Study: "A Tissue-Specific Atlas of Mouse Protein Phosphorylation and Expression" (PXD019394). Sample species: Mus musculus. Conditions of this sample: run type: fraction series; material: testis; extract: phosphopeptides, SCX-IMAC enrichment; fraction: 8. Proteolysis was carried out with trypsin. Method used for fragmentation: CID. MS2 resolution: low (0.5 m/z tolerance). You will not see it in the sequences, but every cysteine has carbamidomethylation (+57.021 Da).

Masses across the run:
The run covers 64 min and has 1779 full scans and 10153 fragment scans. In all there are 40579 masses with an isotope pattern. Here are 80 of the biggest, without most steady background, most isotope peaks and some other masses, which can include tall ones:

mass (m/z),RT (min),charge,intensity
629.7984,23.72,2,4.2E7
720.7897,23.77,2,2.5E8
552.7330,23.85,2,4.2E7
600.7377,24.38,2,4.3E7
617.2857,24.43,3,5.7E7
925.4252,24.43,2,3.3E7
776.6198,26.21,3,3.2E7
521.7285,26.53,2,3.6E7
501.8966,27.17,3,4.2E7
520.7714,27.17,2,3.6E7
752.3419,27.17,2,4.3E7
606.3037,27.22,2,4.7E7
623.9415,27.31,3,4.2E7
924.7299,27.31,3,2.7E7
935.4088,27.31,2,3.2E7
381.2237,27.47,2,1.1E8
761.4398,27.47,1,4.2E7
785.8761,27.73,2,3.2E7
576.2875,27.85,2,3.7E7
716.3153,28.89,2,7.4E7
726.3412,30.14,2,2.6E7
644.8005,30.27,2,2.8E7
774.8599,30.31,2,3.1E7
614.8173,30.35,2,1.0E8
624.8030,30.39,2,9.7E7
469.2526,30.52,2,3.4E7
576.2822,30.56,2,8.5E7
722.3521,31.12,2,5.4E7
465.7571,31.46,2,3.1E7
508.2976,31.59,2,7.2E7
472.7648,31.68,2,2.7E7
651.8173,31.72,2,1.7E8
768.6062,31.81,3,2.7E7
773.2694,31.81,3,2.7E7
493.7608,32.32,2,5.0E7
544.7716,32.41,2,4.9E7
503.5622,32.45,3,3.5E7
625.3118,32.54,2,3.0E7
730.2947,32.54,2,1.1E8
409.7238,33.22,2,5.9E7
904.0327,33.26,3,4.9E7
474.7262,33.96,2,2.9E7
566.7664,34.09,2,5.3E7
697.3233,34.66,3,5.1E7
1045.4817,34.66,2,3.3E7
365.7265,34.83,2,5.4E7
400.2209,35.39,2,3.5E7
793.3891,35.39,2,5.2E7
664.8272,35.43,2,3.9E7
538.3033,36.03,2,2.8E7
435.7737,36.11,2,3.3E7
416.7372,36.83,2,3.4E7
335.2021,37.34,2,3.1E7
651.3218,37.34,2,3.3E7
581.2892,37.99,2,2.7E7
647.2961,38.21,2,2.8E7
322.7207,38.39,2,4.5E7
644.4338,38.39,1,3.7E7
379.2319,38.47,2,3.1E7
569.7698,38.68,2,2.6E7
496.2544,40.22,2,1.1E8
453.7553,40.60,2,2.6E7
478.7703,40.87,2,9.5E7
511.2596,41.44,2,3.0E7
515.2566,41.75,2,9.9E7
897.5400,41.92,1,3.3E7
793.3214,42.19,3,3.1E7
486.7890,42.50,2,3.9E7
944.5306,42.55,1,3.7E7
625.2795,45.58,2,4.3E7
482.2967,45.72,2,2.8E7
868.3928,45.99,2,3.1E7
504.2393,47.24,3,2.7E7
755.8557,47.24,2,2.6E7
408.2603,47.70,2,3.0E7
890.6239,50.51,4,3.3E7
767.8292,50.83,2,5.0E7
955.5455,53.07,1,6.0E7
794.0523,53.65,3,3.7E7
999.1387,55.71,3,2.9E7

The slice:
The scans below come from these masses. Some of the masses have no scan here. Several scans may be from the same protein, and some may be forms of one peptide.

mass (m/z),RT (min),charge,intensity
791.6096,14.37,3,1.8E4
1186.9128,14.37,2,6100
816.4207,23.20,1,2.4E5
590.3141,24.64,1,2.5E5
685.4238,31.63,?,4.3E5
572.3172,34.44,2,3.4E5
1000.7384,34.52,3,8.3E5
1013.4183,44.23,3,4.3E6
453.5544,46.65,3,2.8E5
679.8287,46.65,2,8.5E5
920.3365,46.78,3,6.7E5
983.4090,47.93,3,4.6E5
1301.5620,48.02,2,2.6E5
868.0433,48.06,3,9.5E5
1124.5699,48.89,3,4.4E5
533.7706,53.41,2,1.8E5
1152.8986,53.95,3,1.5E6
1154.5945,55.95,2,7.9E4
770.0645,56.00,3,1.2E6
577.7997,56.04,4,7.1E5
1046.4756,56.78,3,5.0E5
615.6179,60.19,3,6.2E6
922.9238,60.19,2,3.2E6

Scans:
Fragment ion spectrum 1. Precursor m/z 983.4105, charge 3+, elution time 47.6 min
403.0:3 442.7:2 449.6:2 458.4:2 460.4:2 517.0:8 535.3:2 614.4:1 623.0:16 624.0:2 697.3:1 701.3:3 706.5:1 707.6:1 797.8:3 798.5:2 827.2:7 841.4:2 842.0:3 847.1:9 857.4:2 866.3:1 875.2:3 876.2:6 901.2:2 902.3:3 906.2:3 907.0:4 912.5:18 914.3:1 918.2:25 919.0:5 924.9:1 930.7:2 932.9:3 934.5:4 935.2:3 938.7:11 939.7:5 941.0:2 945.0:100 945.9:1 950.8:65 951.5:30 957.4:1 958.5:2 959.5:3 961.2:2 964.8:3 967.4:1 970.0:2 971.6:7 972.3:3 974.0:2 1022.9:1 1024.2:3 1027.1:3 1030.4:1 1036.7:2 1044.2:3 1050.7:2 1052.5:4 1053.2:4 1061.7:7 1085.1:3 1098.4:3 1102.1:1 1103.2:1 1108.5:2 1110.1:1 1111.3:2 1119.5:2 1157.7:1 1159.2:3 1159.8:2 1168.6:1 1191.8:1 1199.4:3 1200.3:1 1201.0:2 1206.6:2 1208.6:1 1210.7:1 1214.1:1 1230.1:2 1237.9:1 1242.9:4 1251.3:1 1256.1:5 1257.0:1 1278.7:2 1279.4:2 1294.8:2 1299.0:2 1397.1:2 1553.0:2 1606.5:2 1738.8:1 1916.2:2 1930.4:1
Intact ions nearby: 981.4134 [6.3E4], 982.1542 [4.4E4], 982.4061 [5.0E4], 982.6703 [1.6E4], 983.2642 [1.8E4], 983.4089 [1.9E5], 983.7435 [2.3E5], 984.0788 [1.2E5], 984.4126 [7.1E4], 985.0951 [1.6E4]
Best candidate: TEARS(ph)SDEENGPPSS(ph)PDLDRIAASMR
Assignment confidence: toss-up, 45%
Alternatives: TEARSS(ph)DEENGPPSS(ph)PDLDRIAASMR, long shot, 35%; T(ph)EARSSDEENGPPSS(ph)PDLDRIAASMR, long shot, 10%
The doubt is over which residue is modified.
Protein: Proline-rich AKT1 substrate 1 (Akt1s1, Q9D1F4)
Annotated peaks under the best match: {"y5-H2O or y9++": 517.0, "y11++": 623.0, "y15-H3PO4++": 797.8, "b7": 827.2, "y15++": 847.1, "y16++": 875.2, "y8-NH3": 902.3, "parent-H3PO4+++": 950.8, "b19-H3PO4++": 1024.2, "y19-H2O++": 1052.5, "b9": 1085.1, "b10": 1199.4, "b10 13C": 1200.3, "b22++": 1242.9, "b11": 1256.1, "b11 13C": 1257.0, "b15-H3PO4": 1606.5}

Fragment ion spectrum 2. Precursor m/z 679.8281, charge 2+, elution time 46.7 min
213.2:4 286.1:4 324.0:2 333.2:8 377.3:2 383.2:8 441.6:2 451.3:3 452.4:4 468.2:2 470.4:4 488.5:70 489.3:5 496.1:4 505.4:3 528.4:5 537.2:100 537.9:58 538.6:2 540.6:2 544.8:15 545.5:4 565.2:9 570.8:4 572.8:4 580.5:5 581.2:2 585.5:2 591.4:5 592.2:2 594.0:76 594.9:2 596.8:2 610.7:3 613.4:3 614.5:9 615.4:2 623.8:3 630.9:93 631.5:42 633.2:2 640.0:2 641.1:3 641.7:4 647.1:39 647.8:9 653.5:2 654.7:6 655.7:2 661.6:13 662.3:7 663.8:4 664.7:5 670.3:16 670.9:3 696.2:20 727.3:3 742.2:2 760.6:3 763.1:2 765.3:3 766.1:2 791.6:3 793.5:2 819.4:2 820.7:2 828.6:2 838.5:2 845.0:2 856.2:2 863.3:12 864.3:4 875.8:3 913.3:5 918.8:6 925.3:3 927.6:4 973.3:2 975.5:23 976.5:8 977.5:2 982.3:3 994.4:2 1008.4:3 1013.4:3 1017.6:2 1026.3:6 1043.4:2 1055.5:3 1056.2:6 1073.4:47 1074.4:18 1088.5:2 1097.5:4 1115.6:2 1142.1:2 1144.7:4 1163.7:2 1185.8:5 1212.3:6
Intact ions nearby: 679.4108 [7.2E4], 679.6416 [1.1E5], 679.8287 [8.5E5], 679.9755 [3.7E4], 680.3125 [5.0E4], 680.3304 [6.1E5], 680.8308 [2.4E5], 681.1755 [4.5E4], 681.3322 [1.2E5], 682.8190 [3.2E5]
Best candidate: TALPLS(ph)PEHWK
Assignment confidence: near certain, 99%
Alternatives: none found
Protein: Chromosome alignment-maintaining phosphoprotein 1 (Champ1, Q8K327)
Annotated peaks: {"b3": 286.1, "y2": 333.2, "b4": 383.2, "y3": 470.4, "y8-H3PO4++ or y7++": 488.5, "b5": 496.1, "y8++": 537.2, "y9-H3PO4++": 544.8, "b6-H3PO4": 565.2, "y9++": 594.0, "parent-H3PO4++": 630.9, "b7-H3PO4": 662.3, "y5": 696.2, "y6-H3PO4": 765.3, "y6-H3PO4 13C": 766.1, "y6": 863.3, "y6 13C": 864.3, "y8-H3PO4": 975.5, "b9-H2O": 1008.4, "y8": 1073.4, "y8 13C": 1074.4, "y9-H3PO4": 1088.5}

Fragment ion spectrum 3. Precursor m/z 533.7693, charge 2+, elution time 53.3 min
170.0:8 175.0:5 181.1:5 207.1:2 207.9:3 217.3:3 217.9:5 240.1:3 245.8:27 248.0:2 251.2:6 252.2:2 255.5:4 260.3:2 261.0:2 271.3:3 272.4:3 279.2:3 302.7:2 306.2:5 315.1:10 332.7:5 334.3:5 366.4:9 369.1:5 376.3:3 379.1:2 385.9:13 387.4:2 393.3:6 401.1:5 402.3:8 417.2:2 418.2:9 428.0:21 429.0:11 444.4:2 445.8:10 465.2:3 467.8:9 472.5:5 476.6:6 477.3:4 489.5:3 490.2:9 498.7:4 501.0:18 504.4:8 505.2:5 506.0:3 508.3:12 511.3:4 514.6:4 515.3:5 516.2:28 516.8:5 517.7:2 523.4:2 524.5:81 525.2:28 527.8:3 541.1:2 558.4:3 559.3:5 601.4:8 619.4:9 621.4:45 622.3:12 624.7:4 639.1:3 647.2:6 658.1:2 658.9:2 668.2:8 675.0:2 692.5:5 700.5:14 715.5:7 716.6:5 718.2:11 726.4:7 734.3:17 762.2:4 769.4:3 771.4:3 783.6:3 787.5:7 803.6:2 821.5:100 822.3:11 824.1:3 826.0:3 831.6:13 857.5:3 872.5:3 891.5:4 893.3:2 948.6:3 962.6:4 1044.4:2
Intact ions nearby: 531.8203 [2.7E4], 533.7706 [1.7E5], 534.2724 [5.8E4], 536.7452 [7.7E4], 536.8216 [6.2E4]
Best candidate: NMSIIDAFR
Assignment confidence: near certain, 99%
Alternatives: none found
Protein: Double-strand break repair protein MRE11 (Mre11, Q61216)
Annotated peaks: {"y1": 175.0, "b2 or y4-H2O++": 245.8, "b3-H2O": 315.1, "y3": 393.3, "y7-H2O++": 402.3, "a4": 418.2, "b4-H2O": 428.0, "y8-H2O++": 467.8, "y4-H2O": 490.2, "y4": 508.3, "parent-H2O++": 524.5, "b5": 559.3, "y5": 621.4, "y5 13C": 622.3, "y6": 734.3, "y7": 821.5, "y7 13C": 822.3}

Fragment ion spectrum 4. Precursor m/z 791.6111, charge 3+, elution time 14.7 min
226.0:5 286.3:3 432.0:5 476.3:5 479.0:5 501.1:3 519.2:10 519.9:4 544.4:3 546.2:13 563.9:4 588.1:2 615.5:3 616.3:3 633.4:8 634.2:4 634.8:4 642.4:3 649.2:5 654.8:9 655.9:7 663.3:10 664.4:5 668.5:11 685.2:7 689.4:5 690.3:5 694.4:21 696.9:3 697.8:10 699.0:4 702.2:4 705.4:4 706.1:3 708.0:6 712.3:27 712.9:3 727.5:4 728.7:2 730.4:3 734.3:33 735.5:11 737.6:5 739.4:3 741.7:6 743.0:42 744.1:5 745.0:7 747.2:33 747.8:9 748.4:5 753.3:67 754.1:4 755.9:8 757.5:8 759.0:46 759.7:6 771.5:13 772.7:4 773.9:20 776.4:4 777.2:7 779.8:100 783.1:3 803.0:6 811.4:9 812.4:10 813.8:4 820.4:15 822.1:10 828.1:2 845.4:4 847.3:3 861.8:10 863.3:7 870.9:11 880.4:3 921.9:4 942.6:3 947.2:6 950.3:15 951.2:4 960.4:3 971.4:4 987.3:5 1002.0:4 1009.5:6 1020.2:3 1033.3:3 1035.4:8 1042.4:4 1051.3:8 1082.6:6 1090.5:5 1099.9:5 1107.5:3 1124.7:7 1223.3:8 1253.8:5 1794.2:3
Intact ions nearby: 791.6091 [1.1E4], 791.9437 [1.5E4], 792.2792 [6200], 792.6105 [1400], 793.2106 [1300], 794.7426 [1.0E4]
Best candidate: RENDT(ph)DS(ph)EDNSSETSNQER
Assignment confidence: very likely, 95%
Alternatives: none found
Protein: Cullin-4B (Cul4b, A2A432)
Annotated peaks: {"y9++": 519.2, "y4": 546.2, "y5": 633.4, "b11-H3PO4++": 663.3, "b10++": 668.5, "b11++": 712.3, "y6": 734.3, "b12-H2O++ or b12-NH3++": 747.2, "b12++": 755.9, "parent-H3PO4+++": 759.0, "b13-H3PO4++": 771.5, "b6 or b13-H2O++": 811.4, "b13++": 820.4, "b14-H3PO4++": 822.1, "y7-H2O": 845.4, "b14-H2O++": 861.8, "y7": 863.3, "b14++": 870.9, "b7-H3PO4": 880.4, "y8": 950.3, "y8 13C": 951.2, "b16++": 971.4, "y16++": 987.3, "b17++ or y17-H2O++": 1035.4}

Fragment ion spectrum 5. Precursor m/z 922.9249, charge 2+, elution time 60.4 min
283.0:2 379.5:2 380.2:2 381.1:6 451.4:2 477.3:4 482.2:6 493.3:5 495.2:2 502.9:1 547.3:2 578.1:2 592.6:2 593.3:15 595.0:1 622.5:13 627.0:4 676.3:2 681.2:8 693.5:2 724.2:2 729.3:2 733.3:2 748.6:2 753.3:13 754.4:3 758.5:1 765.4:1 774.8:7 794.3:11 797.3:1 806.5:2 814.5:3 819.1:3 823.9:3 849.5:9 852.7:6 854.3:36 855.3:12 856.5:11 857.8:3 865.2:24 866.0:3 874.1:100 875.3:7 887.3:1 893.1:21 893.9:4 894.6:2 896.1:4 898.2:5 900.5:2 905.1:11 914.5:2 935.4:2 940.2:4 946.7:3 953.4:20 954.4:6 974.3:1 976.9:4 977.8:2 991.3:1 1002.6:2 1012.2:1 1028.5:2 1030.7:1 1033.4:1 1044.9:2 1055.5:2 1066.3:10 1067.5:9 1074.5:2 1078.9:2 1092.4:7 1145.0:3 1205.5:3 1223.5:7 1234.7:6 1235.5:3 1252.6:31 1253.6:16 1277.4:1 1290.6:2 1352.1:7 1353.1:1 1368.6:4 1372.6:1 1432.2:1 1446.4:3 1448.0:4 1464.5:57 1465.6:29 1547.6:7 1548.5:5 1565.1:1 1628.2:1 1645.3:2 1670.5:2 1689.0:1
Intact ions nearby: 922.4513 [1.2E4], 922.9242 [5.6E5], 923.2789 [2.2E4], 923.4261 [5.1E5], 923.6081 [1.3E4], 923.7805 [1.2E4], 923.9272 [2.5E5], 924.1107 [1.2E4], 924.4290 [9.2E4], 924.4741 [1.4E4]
Best candidate: AKT(ph)PDWLVTMENGFR
Assignment confidence: near certain, 99%
Alternatives: none found
Protein: Protein FAM170A (Fam170a, Q66LM6)
Annotated peaks: {"b3-H3PO4": 283.0, "b4-H3PO4": 380.2, "b3": 381.1, "y8++": 477.3, "y4": 493.3, "b5-H3PO4": 495.2, "b5": 593.3, "y5": 622.5, "b6-H3PO4": 681.2, "y6": 753.3, "y6 13C": 754.4, "b7-H3PO4": 794.3, "y7": 854.3, "y7 13C": 855.3, "parent-H3PO4++": 874.1, "y8": 953.4, "y8 13C": 954.4, "y9": 1066.3, "b9": 1092.4, "b10-H2O": 1205.5, "b10": 1223.5, "y10-H2O": 1234.7, "y10": 1252.6, "y10 13C": 1253.6, "b12-H3PO4": 1368.6, "y12": 1464.5, "y12 13C": 1465.6, "y13-H3PO4": 1547.6, "y13-H3PO4 13C": 1548.5}

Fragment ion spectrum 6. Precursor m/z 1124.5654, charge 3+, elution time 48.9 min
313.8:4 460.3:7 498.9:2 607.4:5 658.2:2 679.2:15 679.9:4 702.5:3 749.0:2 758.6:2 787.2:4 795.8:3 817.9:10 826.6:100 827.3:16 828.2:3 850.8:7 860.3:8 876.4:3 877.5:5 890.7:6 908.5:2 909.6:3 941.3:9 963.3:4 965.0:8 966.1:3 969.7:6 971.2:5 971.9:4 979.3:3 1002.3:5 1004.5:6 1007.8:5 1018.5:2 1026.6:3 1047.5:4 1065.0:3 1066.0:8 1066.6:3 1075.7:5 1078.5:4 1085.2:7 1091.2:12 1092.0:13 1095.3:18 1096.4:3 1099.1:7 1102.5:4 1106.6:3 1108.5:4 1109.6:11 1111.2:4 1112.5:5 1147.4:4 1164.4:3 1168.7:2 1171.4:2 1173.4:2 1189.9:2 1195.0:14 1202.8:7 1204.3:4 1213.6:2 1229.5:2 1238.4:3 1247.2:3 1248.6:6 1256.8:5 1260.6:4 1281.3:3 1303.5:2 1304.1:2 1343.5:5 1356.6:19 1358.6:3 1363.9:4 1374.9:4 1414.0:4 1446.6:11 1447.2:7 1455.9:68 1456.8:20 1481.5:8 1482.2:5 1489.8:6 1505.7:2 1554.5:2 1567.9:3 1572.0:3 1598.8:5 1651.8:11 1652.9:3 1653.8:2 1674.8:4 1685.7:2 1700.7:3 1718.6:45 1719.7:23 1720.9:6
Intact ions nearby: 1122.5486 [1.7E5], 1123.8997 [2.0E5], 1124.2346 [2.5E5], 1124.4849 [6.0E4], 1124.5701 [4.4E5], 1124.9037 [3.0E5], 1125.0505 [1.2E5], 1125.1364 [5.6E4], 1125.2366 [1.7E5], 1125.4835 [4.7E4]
Best candidate: unassigned

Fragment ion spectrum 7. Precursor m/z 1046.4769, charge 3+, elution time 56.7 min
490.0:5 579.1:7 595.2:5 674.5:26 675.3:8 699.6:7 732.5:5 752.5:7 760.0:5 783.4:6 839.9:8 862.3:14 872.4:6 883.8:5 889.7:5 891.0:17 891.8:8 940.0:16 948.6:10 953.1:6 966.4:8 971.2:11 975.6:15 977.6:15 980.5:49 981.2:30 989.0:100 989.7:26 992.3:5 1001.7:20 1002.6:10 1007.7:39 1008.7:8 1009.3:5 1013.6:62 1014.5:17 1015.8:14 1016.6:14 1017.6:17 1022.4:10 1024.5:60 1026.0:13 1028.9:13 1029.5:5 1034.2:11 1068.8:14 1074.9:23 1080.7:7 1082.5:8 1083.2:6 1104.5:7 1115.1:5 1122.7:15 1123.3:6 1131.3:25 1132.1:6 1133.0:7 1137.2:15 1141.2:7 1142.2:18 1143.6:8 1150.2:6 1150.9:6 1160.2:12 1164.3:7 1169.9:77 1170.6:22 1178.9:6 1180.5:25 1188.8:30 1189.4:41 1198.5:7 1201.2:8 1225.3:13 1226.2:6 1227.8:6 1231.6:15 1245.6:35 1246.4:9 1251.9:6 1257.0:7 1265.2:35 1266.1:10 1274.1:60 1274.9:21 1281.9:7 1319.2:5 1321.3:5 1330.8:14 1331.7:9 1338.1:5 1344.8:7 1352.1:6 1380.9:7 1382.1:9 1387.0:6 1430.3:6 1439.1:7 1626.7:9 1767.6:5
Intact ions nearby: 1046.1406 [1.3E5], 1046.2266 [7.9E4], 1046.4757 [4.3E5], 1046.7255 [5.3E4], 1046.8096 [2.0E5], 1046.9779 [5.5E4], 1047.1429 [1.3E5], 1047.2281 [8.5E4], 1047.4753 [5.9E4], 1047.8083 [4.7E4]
Best candidate: LYSLLGIDLTAPSNNS(ph)S(ph)PRDSPCKENK picked at isotope +1
Assignment confidence: toss-up, 55%
Alternatives: LYSLLGIDLTAPS(ph)NNSS(ph)PRDSPCKENK picked at isotope +1, long shot, 20%; LYSLLGIDLTAPS(ph)NNS(ph)SPRDSPCKENK picked at isotope +1, long shot, 5%; LYSLLGIDLTAPSNNSS(ph)PRDS(ph)PCKENK picked at isotope +1, long shot, 5%
The doubt is over which residue is modified.
Protein: Protein strawberry notch homolog 1 (Sbno1, Q689Z5)
Annotated peaks under the best match: {"a7": 732.5, "y13++": 839.9, "y7": 862.3, "y17-H3PO4++": 975.6, "y8": 977.6, "y16++": 989.0, "parent-H3PO4+++": 1013.6, "y17++": 1024.5, "y18-H3PO4++": 1026.0, "y18++": 1074.9, "b19++": 1080.7, "y19-H3PO4++": 1082.5, "y19++": 1131.3, "y20++": 1189.4, "y22-H3PO4++": 1225.3, "y21++": 1245.6, "y22-H2O++": 1265.2, "y22++": 1274.1, "y23++": 1330.8, "y24-H3PO4++": 1338.1, "b13": 1344.8}

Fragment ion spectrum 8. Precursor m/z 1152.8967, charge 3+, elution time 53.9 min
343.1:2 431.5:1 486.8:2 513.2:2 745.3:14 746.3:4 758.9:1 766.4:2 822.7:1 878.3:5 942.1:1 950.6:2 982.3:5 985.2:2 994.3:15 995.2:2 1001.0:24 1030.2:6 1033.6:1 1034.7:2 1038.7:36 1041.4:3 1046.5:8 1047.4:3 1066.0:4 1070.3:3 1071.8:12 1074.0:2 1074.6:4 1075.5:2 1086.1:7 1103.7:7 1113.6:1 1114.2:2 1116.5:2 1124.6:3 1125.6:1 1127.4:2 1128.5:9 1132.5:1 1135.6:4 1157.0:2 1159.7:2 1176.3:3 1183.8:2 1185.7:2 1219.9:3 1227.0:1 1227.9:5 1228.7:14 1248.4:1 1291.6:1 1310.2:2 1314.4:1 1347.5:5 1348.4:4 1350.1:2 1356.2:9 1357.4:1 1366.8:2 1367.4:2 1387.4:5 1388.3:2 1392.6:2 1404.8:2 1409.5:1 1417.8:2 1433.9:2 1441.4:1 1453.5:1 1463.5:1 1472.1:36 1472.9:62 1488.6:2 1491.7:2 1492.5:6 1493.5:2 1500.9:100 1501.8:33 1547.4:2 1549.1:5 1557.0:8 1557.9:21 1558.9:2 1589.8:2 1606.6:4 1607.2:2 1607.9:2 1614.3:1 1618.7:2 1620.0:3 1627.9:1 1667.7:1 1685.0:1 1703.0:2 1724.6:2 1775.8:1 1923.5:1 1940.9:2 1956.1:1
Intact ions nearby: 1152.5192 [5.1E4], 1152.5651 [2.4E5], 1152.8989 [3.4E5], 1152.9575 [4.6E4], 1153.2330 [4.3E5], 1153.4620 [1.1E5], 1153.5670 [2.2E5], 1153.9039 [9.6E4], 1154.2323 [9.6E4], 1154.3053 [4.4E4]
Best candidate: unassigned

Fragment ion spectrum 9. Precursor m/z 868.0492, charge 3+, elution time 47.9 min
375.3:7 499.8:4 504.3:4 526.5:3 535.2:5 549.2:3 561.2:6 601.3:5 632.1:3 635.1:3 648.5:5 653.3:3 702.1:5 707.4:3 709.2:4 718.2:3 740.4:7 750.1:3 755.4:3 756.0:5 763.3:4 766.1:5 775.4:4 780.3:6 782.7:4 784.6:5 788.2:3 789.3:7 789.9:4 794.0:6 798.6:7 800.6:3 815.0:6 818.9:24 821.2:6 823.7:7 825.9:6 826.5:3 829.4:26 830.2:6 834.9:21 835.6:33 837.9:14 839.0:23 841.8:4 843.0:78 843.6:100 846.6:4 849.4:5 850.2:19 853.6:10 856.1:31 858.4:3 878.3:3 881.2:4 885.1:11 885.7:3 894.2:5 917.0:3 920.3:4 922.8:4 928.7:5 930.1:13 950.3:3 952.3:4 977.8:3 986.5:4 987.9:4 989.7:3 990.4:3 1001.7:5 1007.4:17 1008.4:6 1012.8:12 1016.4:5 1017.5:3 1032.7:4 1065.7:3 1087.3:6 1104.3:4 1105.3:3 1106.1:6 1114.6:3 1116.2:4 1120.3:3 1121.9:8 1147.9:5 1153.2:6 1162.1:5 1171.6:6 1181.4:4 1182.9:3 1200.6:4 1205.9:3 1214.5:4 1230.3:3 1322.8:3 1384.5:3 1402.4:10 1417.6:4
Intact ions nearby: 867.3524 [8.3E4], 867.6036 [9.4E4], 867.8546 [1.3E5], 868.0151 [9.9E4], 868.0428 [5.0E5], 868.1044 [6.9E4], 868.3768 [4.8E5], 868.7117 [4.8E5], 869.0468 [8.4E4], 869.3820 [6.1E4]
Best candidate: ERAEDGTGTVAIS(ph)DIEDDSGELSR
Assignment confidence: very likely, 85%
Alternatives: none found
Protein: Afadin- and alpha-actinin-binding protein (Ssx2ip, Q8VC66)
Annotated peaks: {"y3": 375.3, "y5": 561.2, "b5": 601.3, "y7": 763.3, "parent-H3PO4+++": 835.6, "y15++": 843.6, "y8": 878.3, "y16-H2O++": 885.1, "y9": 1007.4, "y9 13C": 1008.4, "b19-H2O++ or b19-NH3++": 1012.8, "b10": 1016.4, "b10 13C": 1017.5, "b22-H3PO4++": 1121.9, "b12": 1200.6, "y12": 1402.4, "y13-H3PO4": 1417.6}

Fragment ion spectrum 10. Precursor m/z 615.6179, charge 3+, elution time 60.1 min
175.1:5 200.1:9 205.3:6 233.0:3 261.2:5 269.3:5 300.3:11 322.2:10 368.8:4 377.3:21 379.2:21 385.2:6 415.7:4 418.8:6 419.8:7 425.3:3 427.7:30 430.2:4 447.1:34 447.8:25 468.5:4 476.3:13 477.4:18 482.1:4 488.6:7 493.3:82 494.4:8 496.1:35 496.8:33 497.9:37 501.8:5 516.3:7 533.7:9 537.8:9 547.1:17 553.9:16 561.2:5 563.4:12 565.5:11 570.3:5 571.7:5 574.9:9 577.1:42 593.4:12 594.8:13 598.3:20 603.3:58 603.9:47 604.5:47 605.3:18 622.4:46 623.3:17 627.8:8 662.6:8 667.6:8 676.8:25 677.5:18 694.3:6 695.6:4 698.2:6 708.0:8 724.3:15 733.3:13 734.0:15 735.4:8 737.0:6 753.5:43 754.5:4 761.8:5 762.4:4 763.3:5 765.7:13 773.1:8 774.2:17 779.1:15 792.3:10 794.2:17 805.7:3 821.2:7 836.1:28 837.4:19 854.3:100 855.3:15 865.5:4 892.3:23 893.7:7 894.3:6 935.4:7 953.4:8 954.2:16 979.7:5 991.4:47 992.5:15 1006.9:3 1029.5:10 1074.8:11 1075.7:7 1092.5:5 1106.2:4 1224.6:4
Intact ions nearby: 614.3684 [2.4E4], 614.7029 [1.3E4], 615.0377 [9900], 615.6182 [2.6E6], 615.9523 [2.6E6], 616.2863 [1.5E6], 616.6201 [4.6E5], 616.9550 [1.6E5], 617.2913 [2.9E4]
The same neutral mass as scan 5, at another charge and at about the same time. Shared peaks include scan 5's b5, b9, y4, y5, y6, y7, y8 and y8++.
Best candidate: AKT(ph)PDWLVTMENGFR
Assignment confidence: near certain, 99%
Alternatives: none found
Protein: Protein FAM170A (Fam170a, Q66LM6)
Annotated peaks: {"y1": 175.1, "b2": 200.1, "y2": 322.2, "y6++": 377.3, "y3": 379.2, "y7++": 427.7, "b7++ or b8-H3PO4++": 447.1, "y4-NH3": 476.3, "y8++": 477.4, "y4": 493.3, "y4 13C": 494.4, "b8++": 496.1, "b9-H3PO4++": 497.9, "y9++": 533.7, "b9-H2O++": 537.8, "b9++": 547.1, "b10-H3PO4++": 563.4, "b5": 593.4, "b10-H2O++": 603.3, "y5": 622.4, "y5 13C": 623.3, "b11-H3PO4++": 627.8, "b11++": 676.8, "b12++": 734.0, "y6-H2O": 735.4, "y6": 753.5, "y6 13C": 754.5, "b14++": 836.1, "y7": 854.3, "y7 13C": 855.3, "b7": 892.3, "b8-H3PO4": 893.7, "y8": 953.4, "b8": 991.4, "b8 13C": 992.5, "b9": 1092.5}

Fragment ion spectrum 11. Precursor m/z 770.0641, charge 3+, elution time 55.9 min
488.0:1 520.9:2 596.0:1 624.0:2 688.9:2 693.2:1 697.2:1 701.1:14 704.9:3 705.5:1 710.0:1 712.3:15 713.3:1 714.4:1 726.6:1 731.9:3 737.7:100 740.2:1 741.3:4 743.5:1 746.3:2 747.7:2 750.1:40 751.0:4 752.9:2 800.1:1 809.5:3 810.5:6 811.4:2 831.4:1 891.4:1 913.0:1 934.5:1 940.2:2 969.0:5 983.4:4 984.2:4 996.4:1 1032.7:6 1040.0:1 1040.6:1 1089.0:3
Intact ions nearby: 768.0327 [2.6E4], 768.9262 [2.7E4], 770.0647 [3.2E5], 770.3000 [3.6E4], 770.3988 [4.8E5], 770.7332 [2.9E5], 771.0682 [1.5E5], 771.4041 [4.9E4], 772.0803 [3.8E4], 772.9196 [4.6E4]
Best candidate: MLGQKAT(ph)PPPS(ph)PLLSELLKK
Assignment confidence: very likely, 85%
Alternatives: none found
Protein: Bromodomain-containing protein 8 (Brd8, Q8R3B7)
Annotated peaks: {"y9++": 520.9, "y13-H3PO4++": 701.1, "b7-H3PO4": 712.3, "b7-H3PO4 13C": 713.3, "parent-H3PO4+++": 737.7, "y13++": 750.1, "b8-H3PO4": 809.5, "b7": 810.5, "b7 13C": 811.4, "y16++": 940.2, "y18-H3PO4++": 983.4, "y19++": 1089.0}

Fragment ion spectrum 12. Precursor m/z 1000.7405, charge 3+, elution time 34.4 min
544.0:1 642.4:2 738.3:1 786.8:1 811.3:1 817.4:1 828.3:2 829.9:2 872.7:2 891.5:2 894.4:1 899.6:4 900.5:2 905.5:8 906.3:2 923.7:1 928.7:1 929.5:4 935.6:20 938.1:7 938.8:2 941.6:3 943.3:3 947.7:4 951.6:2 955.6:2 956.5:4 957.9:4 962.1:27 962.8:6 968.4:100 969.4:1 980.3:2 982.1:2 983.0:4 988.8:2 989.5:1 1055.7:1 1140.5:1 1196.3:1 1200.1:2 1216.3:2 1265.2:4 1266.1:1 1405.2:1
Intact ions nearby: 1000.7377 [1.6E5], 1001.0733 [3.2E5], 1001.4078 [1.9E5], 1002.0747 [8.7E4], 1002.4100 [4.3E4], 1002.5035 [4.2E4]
Best candidate: TS(ph)PADHGGSVGS(ph)ESGGSAVDSVAGEHSVSGR
Assignment confidence: long shot, 35%
Alternatives: TSPADHGGS(ph)VGS(ph)ESGGSAVDSVAGEHSVSGR, long shot, 25%; TS(ph)PADHGGS(ph)VGSESGGSAVDSVAGEHSVSGR, long shot, 10%
The doubt is over which residue is modified.
Protein: E3 ubiquitin-protein ligase UBR4 (Ubr4, A2AN08), if the peptide is right
Annotated peaks under the best match: {"y18++": 829.9, "y9": 899.6, "y9 13C": 900.5, "y29-H2O+++": 905.5, "parent-H3PO4+++": 968.4}

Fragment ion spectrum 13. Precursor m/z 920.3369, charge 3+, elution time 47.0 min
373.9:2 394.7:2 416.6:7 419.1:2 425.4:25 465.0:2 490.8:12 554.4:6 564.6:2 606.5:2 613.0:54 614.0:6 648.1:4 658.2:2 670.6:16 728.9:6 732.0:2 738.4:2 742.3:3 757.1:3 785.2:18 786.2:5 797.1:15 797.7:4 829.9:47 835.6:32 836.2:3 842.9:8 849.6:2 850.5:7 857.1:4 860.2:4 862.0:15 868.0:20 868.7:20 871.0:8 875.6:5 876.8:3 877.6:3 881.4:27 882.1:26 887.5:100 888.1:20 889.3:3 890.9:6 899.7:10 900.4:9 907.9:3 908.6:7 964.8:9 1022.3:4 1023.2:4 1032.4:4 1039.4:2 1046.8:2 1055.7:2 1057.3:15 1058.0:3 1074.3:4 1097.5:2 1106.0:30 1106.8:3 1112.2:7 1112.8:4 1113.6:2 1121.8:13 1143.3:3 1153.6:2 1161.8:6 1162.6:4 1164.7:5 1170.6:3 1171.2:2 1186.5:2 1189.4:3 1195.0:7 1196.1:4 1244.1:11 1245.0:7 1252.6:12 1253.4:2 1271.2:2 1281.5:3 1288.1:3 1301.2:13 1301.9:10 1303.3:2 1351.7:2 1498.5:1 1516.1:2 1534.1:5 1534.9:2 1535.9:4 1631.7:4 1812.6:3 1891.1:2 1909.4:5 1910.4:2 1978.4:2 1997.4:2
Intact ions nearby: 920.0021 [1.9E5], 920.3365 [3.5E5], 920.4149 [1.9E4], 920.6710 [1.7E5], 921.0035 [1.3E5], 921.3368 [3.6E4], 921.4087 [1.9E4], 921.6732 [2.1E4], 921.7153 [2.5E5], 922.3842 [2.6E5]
Best candidate: GVDFES(ph)DEDDDDDPFMSSSCPRR picked at isotope +1
Assignment confidence: near certain, 99%
Alternatives: none found
Protein: Double-strand break repair protein MRE11 (Mre11, Q61216)
Annotated peaks: {"b4": 419.1, "y7++": 425.4, "y8++": 490.8, "y10++": 613.0, "y11++": 670.6, "y13++": 785.2, "y20-H3PO4+++": 797.1, "y20+++": 829.9, "y21-H3PO4+++": 835.6, "y14++": 842.9, "y21+++": 868.0, "parent-H3PO4+++": 887.5, "y16++": 964.8, "y17++": 1022.3, "y18-H3PO4++ or b9-NH3": 1057.3, "b9": 1074.3, "y18++": 1106.0, "y19-H3PO4++": 1121.8, "y19++": 1170.6, "b10": 1189.4, "y20-H3PO4++": 1195.0, "y20++": 1244.1, "y21-H3PO4++": 1252.6, "y21++": 1301.2, "b16": 1909.4, "b16 13C": 1910.4}

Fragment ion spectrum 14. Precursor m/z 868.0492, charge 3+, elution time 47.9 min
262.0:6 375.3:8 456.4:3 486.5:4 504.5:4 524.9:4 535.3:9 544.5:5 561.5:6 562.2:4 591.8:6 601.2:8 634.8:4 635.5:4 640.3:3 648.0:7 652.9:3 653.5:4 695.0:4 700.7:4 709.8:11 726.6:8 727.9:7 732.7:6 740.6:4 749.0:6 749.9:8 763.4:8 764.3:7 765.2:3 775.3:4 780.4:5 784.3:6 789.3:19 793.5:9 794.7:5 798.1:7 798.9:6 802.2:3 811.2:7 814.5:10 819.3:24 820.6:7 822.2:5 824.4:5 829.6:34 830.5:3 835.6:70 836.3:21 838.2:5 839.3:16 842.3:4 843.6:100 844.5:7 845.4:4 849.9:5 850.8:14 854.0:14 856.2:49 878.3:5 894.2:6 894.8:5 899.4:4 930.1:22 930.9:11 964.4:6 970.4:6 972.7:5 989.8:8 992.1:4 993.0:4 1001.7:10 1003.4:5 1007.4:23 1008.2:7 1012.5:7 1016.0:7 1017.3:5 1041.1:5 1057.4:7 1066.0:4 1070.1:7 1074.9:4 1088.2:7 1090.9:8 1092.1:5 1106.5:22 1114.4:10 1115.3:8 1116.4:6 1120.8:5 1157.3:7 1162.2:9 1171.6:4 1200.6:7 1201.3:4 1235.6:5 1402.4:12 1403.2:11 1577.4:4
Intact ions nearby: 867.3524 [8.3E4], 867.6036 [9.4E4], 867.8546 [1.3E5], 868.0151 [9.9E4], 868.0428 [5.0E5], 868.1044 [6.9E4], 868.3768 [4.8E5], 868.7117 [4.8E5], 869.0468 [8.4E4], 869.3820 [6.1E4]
The same precursor as scan 9 and at about the same time. Shared peaks include scan 9's b12, y3, y7, y8, y9, y12 and y15++.
Best candidate: ERAEDGTGTVAIS(ph)DIEDDSGELSR
Assignment confidence: likely, 70%
Alternatives: ERAEDGT(ph)GTVAISDIEDDSGELSR, long shot, 15%; ERAEDGTGT(ph)VAISDIEDDSGELSR, long shot, 5%
The doubt is over which residue is modified.
Protein: Afadin- and alpha-actinin-binding protein (Ssx2ip, Q8VC66)
Annotated peaks under the best match: {"y3": 375.3, "b11-H2O++": 535.3, "b13-H3PO4++": 635.5, "b6-H2O": 640.3, "y12-H3PO4++": 652.9, "y13-H3PO4++": 709.8, "y7": 763.4, "b15-H2O++": 789.3, "y23-H2O+++": 819.3, "parent-H3PO4+++": 835.6, "y15++": 843.6, "b16-H2O++": 854.0, "y8": 878.3, "b9-H2O": 899.4, "y19++": 1001.7, "y9": 1007.4, "y9 13C": 1008.2, "b21++": 1114.4, "b22-H2O++": 1162.2, "b12": 1200.6, "y11": 1235.6, "y12": 1402.4, "y12 13C": 1403.2}

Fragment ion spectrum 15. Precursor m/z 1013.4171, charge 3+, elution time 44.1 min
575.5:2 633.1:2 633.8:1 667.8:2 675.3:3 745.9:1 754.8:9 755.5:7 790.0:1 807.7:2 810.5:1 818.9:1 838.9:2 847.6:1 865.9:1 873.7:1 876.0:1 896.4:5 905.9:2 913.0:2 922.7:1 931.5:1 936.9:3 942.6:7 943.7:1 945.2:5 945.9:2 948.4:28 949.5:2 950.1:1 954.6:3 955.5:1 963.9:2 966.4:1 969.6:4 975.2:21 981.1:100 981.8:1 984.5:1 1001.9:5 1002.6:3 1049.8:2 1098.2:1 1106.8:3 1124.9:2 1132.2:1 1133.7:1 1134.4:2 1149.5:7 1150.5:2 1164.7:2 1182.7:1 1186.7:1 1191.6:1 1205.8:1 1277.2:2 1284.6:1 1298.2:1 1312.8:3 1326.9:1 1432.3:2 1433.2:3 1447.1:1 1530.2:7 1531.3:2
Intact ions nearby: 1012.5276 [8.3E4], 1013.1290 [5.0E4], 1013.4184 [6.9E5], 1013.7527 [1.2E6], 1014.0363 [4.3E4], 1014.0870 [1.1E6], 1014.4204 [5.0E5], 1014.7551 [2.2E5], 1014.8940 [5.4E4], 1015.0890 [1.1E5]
Best candidate: MGQAGS(ph)TIS(ph)NSHAQPFDFPDDSQNAKK
Assignment confidence: toss-up, 40%
Alternatives: MGQAGSTIS(ph)NS(ph)HAQPFDFPDDSQNAKK, long shot, 15%; MGQAGS(ph)TISNS(ph)HAQPFDFPDDSQNAKK, long shot, 15%; MGQAGS(ph)T(ph)ISNSHAQPFDFPDDSQNAKK, long shot, 10%
The doubt is over which residue is modified.
Protein: Gap junction alpha-1 protein (Gja1, P23242)
Annotated peaks under the best match: {"y6": 675.3, "y13++": 754.8, "b17-H3PO4++": 896.4, "b9-H2O": 975.2, "parent-H3PO4+++": 981.1, "y9": 1002.6, "y19++": 1106.8, "y10": 1149.5, "y10 13C": 1150.5, "y24-H3PO4++": 1312.8}

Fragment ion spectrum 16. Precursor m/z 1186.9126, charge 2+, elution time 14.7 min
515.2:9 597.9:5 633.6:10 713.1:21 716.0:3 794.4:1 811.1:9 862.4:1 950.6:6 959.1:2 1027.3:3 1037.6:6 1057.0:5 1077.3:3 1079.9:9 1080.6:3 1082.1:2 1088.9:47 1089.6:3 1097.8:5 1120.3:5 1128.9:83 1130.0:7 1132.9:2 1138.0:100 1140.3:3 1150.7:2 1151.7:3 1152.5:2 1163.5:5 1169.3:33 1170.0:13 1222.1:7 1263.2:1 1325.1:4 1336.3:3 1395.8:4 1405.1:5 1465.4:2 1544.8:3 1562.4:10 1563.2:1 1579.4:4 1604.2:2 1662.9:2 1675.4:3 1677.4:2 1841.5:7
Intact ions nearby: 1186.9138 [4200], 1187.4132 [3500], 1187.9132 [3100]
Best candidate: RENDT(ph)DS(ph)EDNSSETSNQER
Assignment confidence: very likely, 85%
Alternatives: none found
Protein: Cullin-4B (Cul4b, A2A432)
Annotated peaks: {"b4": 515.2, "y5": 633.6, "b6-H3PO4": 713.1, "b6-NH3": 794.4, "b6": 811.1, "y8": 950.6, "y9": 1037.6, "parent-H3PO4++": 1138.0, "y10": 1151.7, "b10": 1336.3, "y12": 1395.8, "y13-H2O": 1544.8, "y13": 1562.4, "y13 13C": 1563.2, "y15-NH3": 1841.5}

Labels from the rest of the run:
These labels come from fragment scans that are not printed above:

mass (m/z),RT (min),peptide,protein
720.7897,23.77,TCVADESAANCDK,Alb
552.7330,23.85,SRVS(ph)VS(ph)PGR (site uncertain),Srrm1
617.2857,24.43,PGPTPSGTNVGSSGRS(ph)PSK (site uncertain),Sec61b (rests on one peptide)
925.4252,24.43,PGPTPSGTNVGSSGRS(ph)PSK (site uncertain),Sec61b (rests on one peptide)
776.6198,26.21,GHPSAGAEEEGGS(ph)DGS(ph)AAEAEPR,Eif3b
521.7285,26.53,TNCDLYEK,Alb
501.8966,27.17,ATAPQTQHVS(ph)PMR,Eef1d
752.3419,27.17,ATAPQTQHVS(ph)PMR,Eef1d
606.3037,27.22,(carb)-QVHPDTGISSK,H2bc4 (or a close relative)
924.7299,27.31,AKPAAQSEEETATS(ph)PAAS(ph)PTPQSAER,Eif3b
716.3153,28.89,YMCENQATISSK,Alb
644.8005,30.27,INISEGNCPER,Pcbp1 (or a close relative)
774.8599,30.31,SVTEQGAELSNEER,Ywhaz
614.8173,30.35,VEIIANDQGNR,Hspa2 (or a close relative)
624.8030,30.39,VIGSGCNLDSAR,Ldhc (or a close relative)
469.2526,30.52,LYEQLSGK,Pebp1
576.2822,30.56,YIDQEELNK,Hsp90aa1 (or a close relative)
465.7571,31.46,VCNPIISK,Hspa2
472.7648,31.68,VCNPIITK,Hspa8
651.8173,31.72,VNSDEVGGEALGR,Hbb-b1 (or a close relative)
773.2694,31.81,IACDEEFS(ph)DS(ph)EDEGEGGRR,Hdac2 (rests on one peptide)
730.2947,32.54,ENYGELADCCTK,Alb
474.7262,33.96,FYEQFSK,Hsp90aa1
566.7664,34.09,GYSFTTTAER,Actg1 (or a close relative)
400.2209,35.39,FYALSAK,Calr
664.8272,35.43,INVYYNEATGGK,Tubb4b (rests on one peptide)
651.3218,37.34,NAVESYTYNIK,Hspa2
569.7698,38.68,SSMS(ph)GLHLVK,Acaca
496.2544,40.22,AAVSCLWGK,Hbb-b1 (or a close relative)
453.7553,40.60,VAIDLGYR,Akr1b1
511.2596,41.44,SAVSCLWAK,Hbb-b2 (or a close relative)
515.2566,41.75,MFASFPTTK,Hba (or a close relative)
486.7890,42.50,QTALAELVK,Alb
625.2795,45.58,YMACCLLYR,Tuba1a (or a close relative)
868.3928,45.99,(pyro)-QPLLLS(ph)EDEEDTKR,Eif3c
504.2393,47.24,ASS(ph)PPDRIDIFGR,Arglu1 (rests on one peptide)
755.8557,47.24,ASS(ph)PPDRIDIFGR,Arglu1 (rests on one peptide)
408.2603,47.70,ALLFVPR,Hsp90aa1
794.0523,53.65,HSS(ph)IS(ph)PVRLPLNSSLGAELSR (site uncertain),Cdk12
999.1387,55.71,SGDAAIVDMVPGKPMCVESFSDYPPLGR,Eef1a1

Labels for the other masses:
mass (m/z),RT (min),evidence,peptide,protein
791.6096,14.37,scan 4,RENDT(ph)DS(ph)EDNSSETSNQER,Cul4b
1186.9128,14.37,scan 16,RENDT(ph)DS(ph)EDNSSETSNQER,Cul4b
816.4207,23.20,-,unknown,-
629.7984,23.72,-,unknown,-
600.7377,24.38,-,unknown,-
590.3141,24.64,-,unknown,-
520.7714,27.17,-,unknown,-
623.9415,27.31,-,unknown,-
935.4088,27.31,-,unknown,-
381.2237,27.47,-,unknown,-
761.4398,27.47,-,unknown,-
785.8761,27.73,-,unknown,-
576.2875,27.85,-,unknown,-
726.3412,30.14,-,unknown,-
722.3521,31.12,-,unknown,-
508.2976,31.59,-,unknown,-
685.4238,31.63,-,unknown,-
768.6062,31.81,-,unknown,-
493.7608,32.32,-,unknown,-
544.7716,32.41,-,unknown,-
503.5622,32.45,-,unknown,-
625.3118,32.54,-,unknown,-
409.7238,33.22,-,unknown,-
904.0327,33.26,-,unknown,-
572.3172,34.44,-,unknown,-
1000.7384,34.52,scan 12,TS(ph)PADHGGSVGS(ph)ESGGSAVDSVAGEHSVSGR (only a guess),"Ubr4, if the peptide is right"
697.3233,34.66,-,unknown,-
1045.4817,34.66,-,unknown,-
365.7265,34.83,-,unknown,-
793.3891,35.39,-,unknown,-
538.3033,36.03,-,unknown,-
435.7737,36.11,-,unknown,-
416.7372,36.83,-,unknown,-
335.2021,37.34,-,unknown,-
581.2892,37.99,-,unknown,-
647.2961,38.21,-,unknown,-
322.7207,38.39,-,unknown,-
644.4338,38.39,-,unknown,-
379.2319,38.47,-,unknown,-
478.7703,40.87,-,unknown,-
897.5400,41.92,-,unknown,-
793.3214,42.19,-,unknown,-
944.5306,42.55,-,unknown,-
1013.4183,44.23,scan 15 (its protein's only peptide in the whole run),MGQAGS(ph)TIS(ph)NSHAQPFDFPDDSQNAKK (site uncertain),Gja1 (rests on one peptide)
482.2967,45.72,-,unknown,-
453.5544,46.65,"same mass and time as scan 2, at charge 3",TALPLS(ph)PEHWK,Champ1
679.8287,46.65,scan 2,TALPLS(ph)PEHWK,Champ1
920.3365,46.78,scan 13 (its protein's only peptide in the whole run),GVDFES(ph)DEDDDDDPFMSSSCPRR picked at isotope +1,Mre11 (rests on one peptide)
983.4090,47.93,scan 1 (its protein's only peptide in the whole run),TEARS(ph)SDEENGPPSS(ph)PDLDRIAASMR (site uncertain),Akt1s1 (rests on one peptide)
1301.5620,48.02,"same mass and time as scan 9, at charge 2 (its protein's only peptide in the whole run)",ERAEDGTGTVAIS(ph)DIEDDSGELSR,Ssx2ip (rests on one peptide)
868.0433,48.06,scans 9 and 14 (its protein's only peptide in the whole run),ERAEDGTGTVAIS(ph)DIEDDSGELSR,Ssx2ip (rests on one peptide)
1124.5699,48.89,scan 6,unknown,-
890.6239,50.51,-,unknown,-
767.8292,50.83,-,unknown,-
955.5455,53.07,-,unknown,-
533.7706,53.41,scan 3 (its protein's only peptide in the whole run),NMSIIDAFR,Mre11 (rests on one peptide)
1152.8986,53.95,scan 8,unknown,-
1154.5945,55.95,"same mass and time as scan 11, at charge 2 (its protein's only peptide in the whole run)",MLGQKAT(ph)PPPS(ph)PLLSELLKK,Brd8 (rests on one peptide)
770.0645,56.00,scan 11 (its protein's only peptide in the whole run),MLGQKAT(ph)PPPS(ph)PLLSELLKK,Brd8 (rests on one peptide)
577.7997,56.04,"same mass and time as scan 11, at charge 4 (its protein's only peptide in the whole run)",MLGQKAT(ph)PPPS(ph)PLLSELLKK,Brd8 (rests on one peptide)
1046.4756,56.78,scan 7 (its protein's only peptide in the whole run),LYSLLGIDLTAPSNNS(ph)S(ph)PRDSPCKENK picked at isotope +1 (site uncertain),Sbno1 (rests on one peptide)
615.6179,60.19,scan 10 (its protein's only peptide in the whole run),AKT(ph)PDWLVTMENGFR,Fam170a (rests on one peptide)
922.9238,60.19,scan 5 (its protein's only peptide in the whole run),AKT(ph)PDWLVTMENGFR,Fam170a (rests on one peptide)

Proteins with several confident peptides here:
- Scans 3 and 13: 2 peptides of Double-strand break repair protein MRE11 (Mre11, Q61216). These scans cover residues 616-624 and 681-703 of its 706 residues.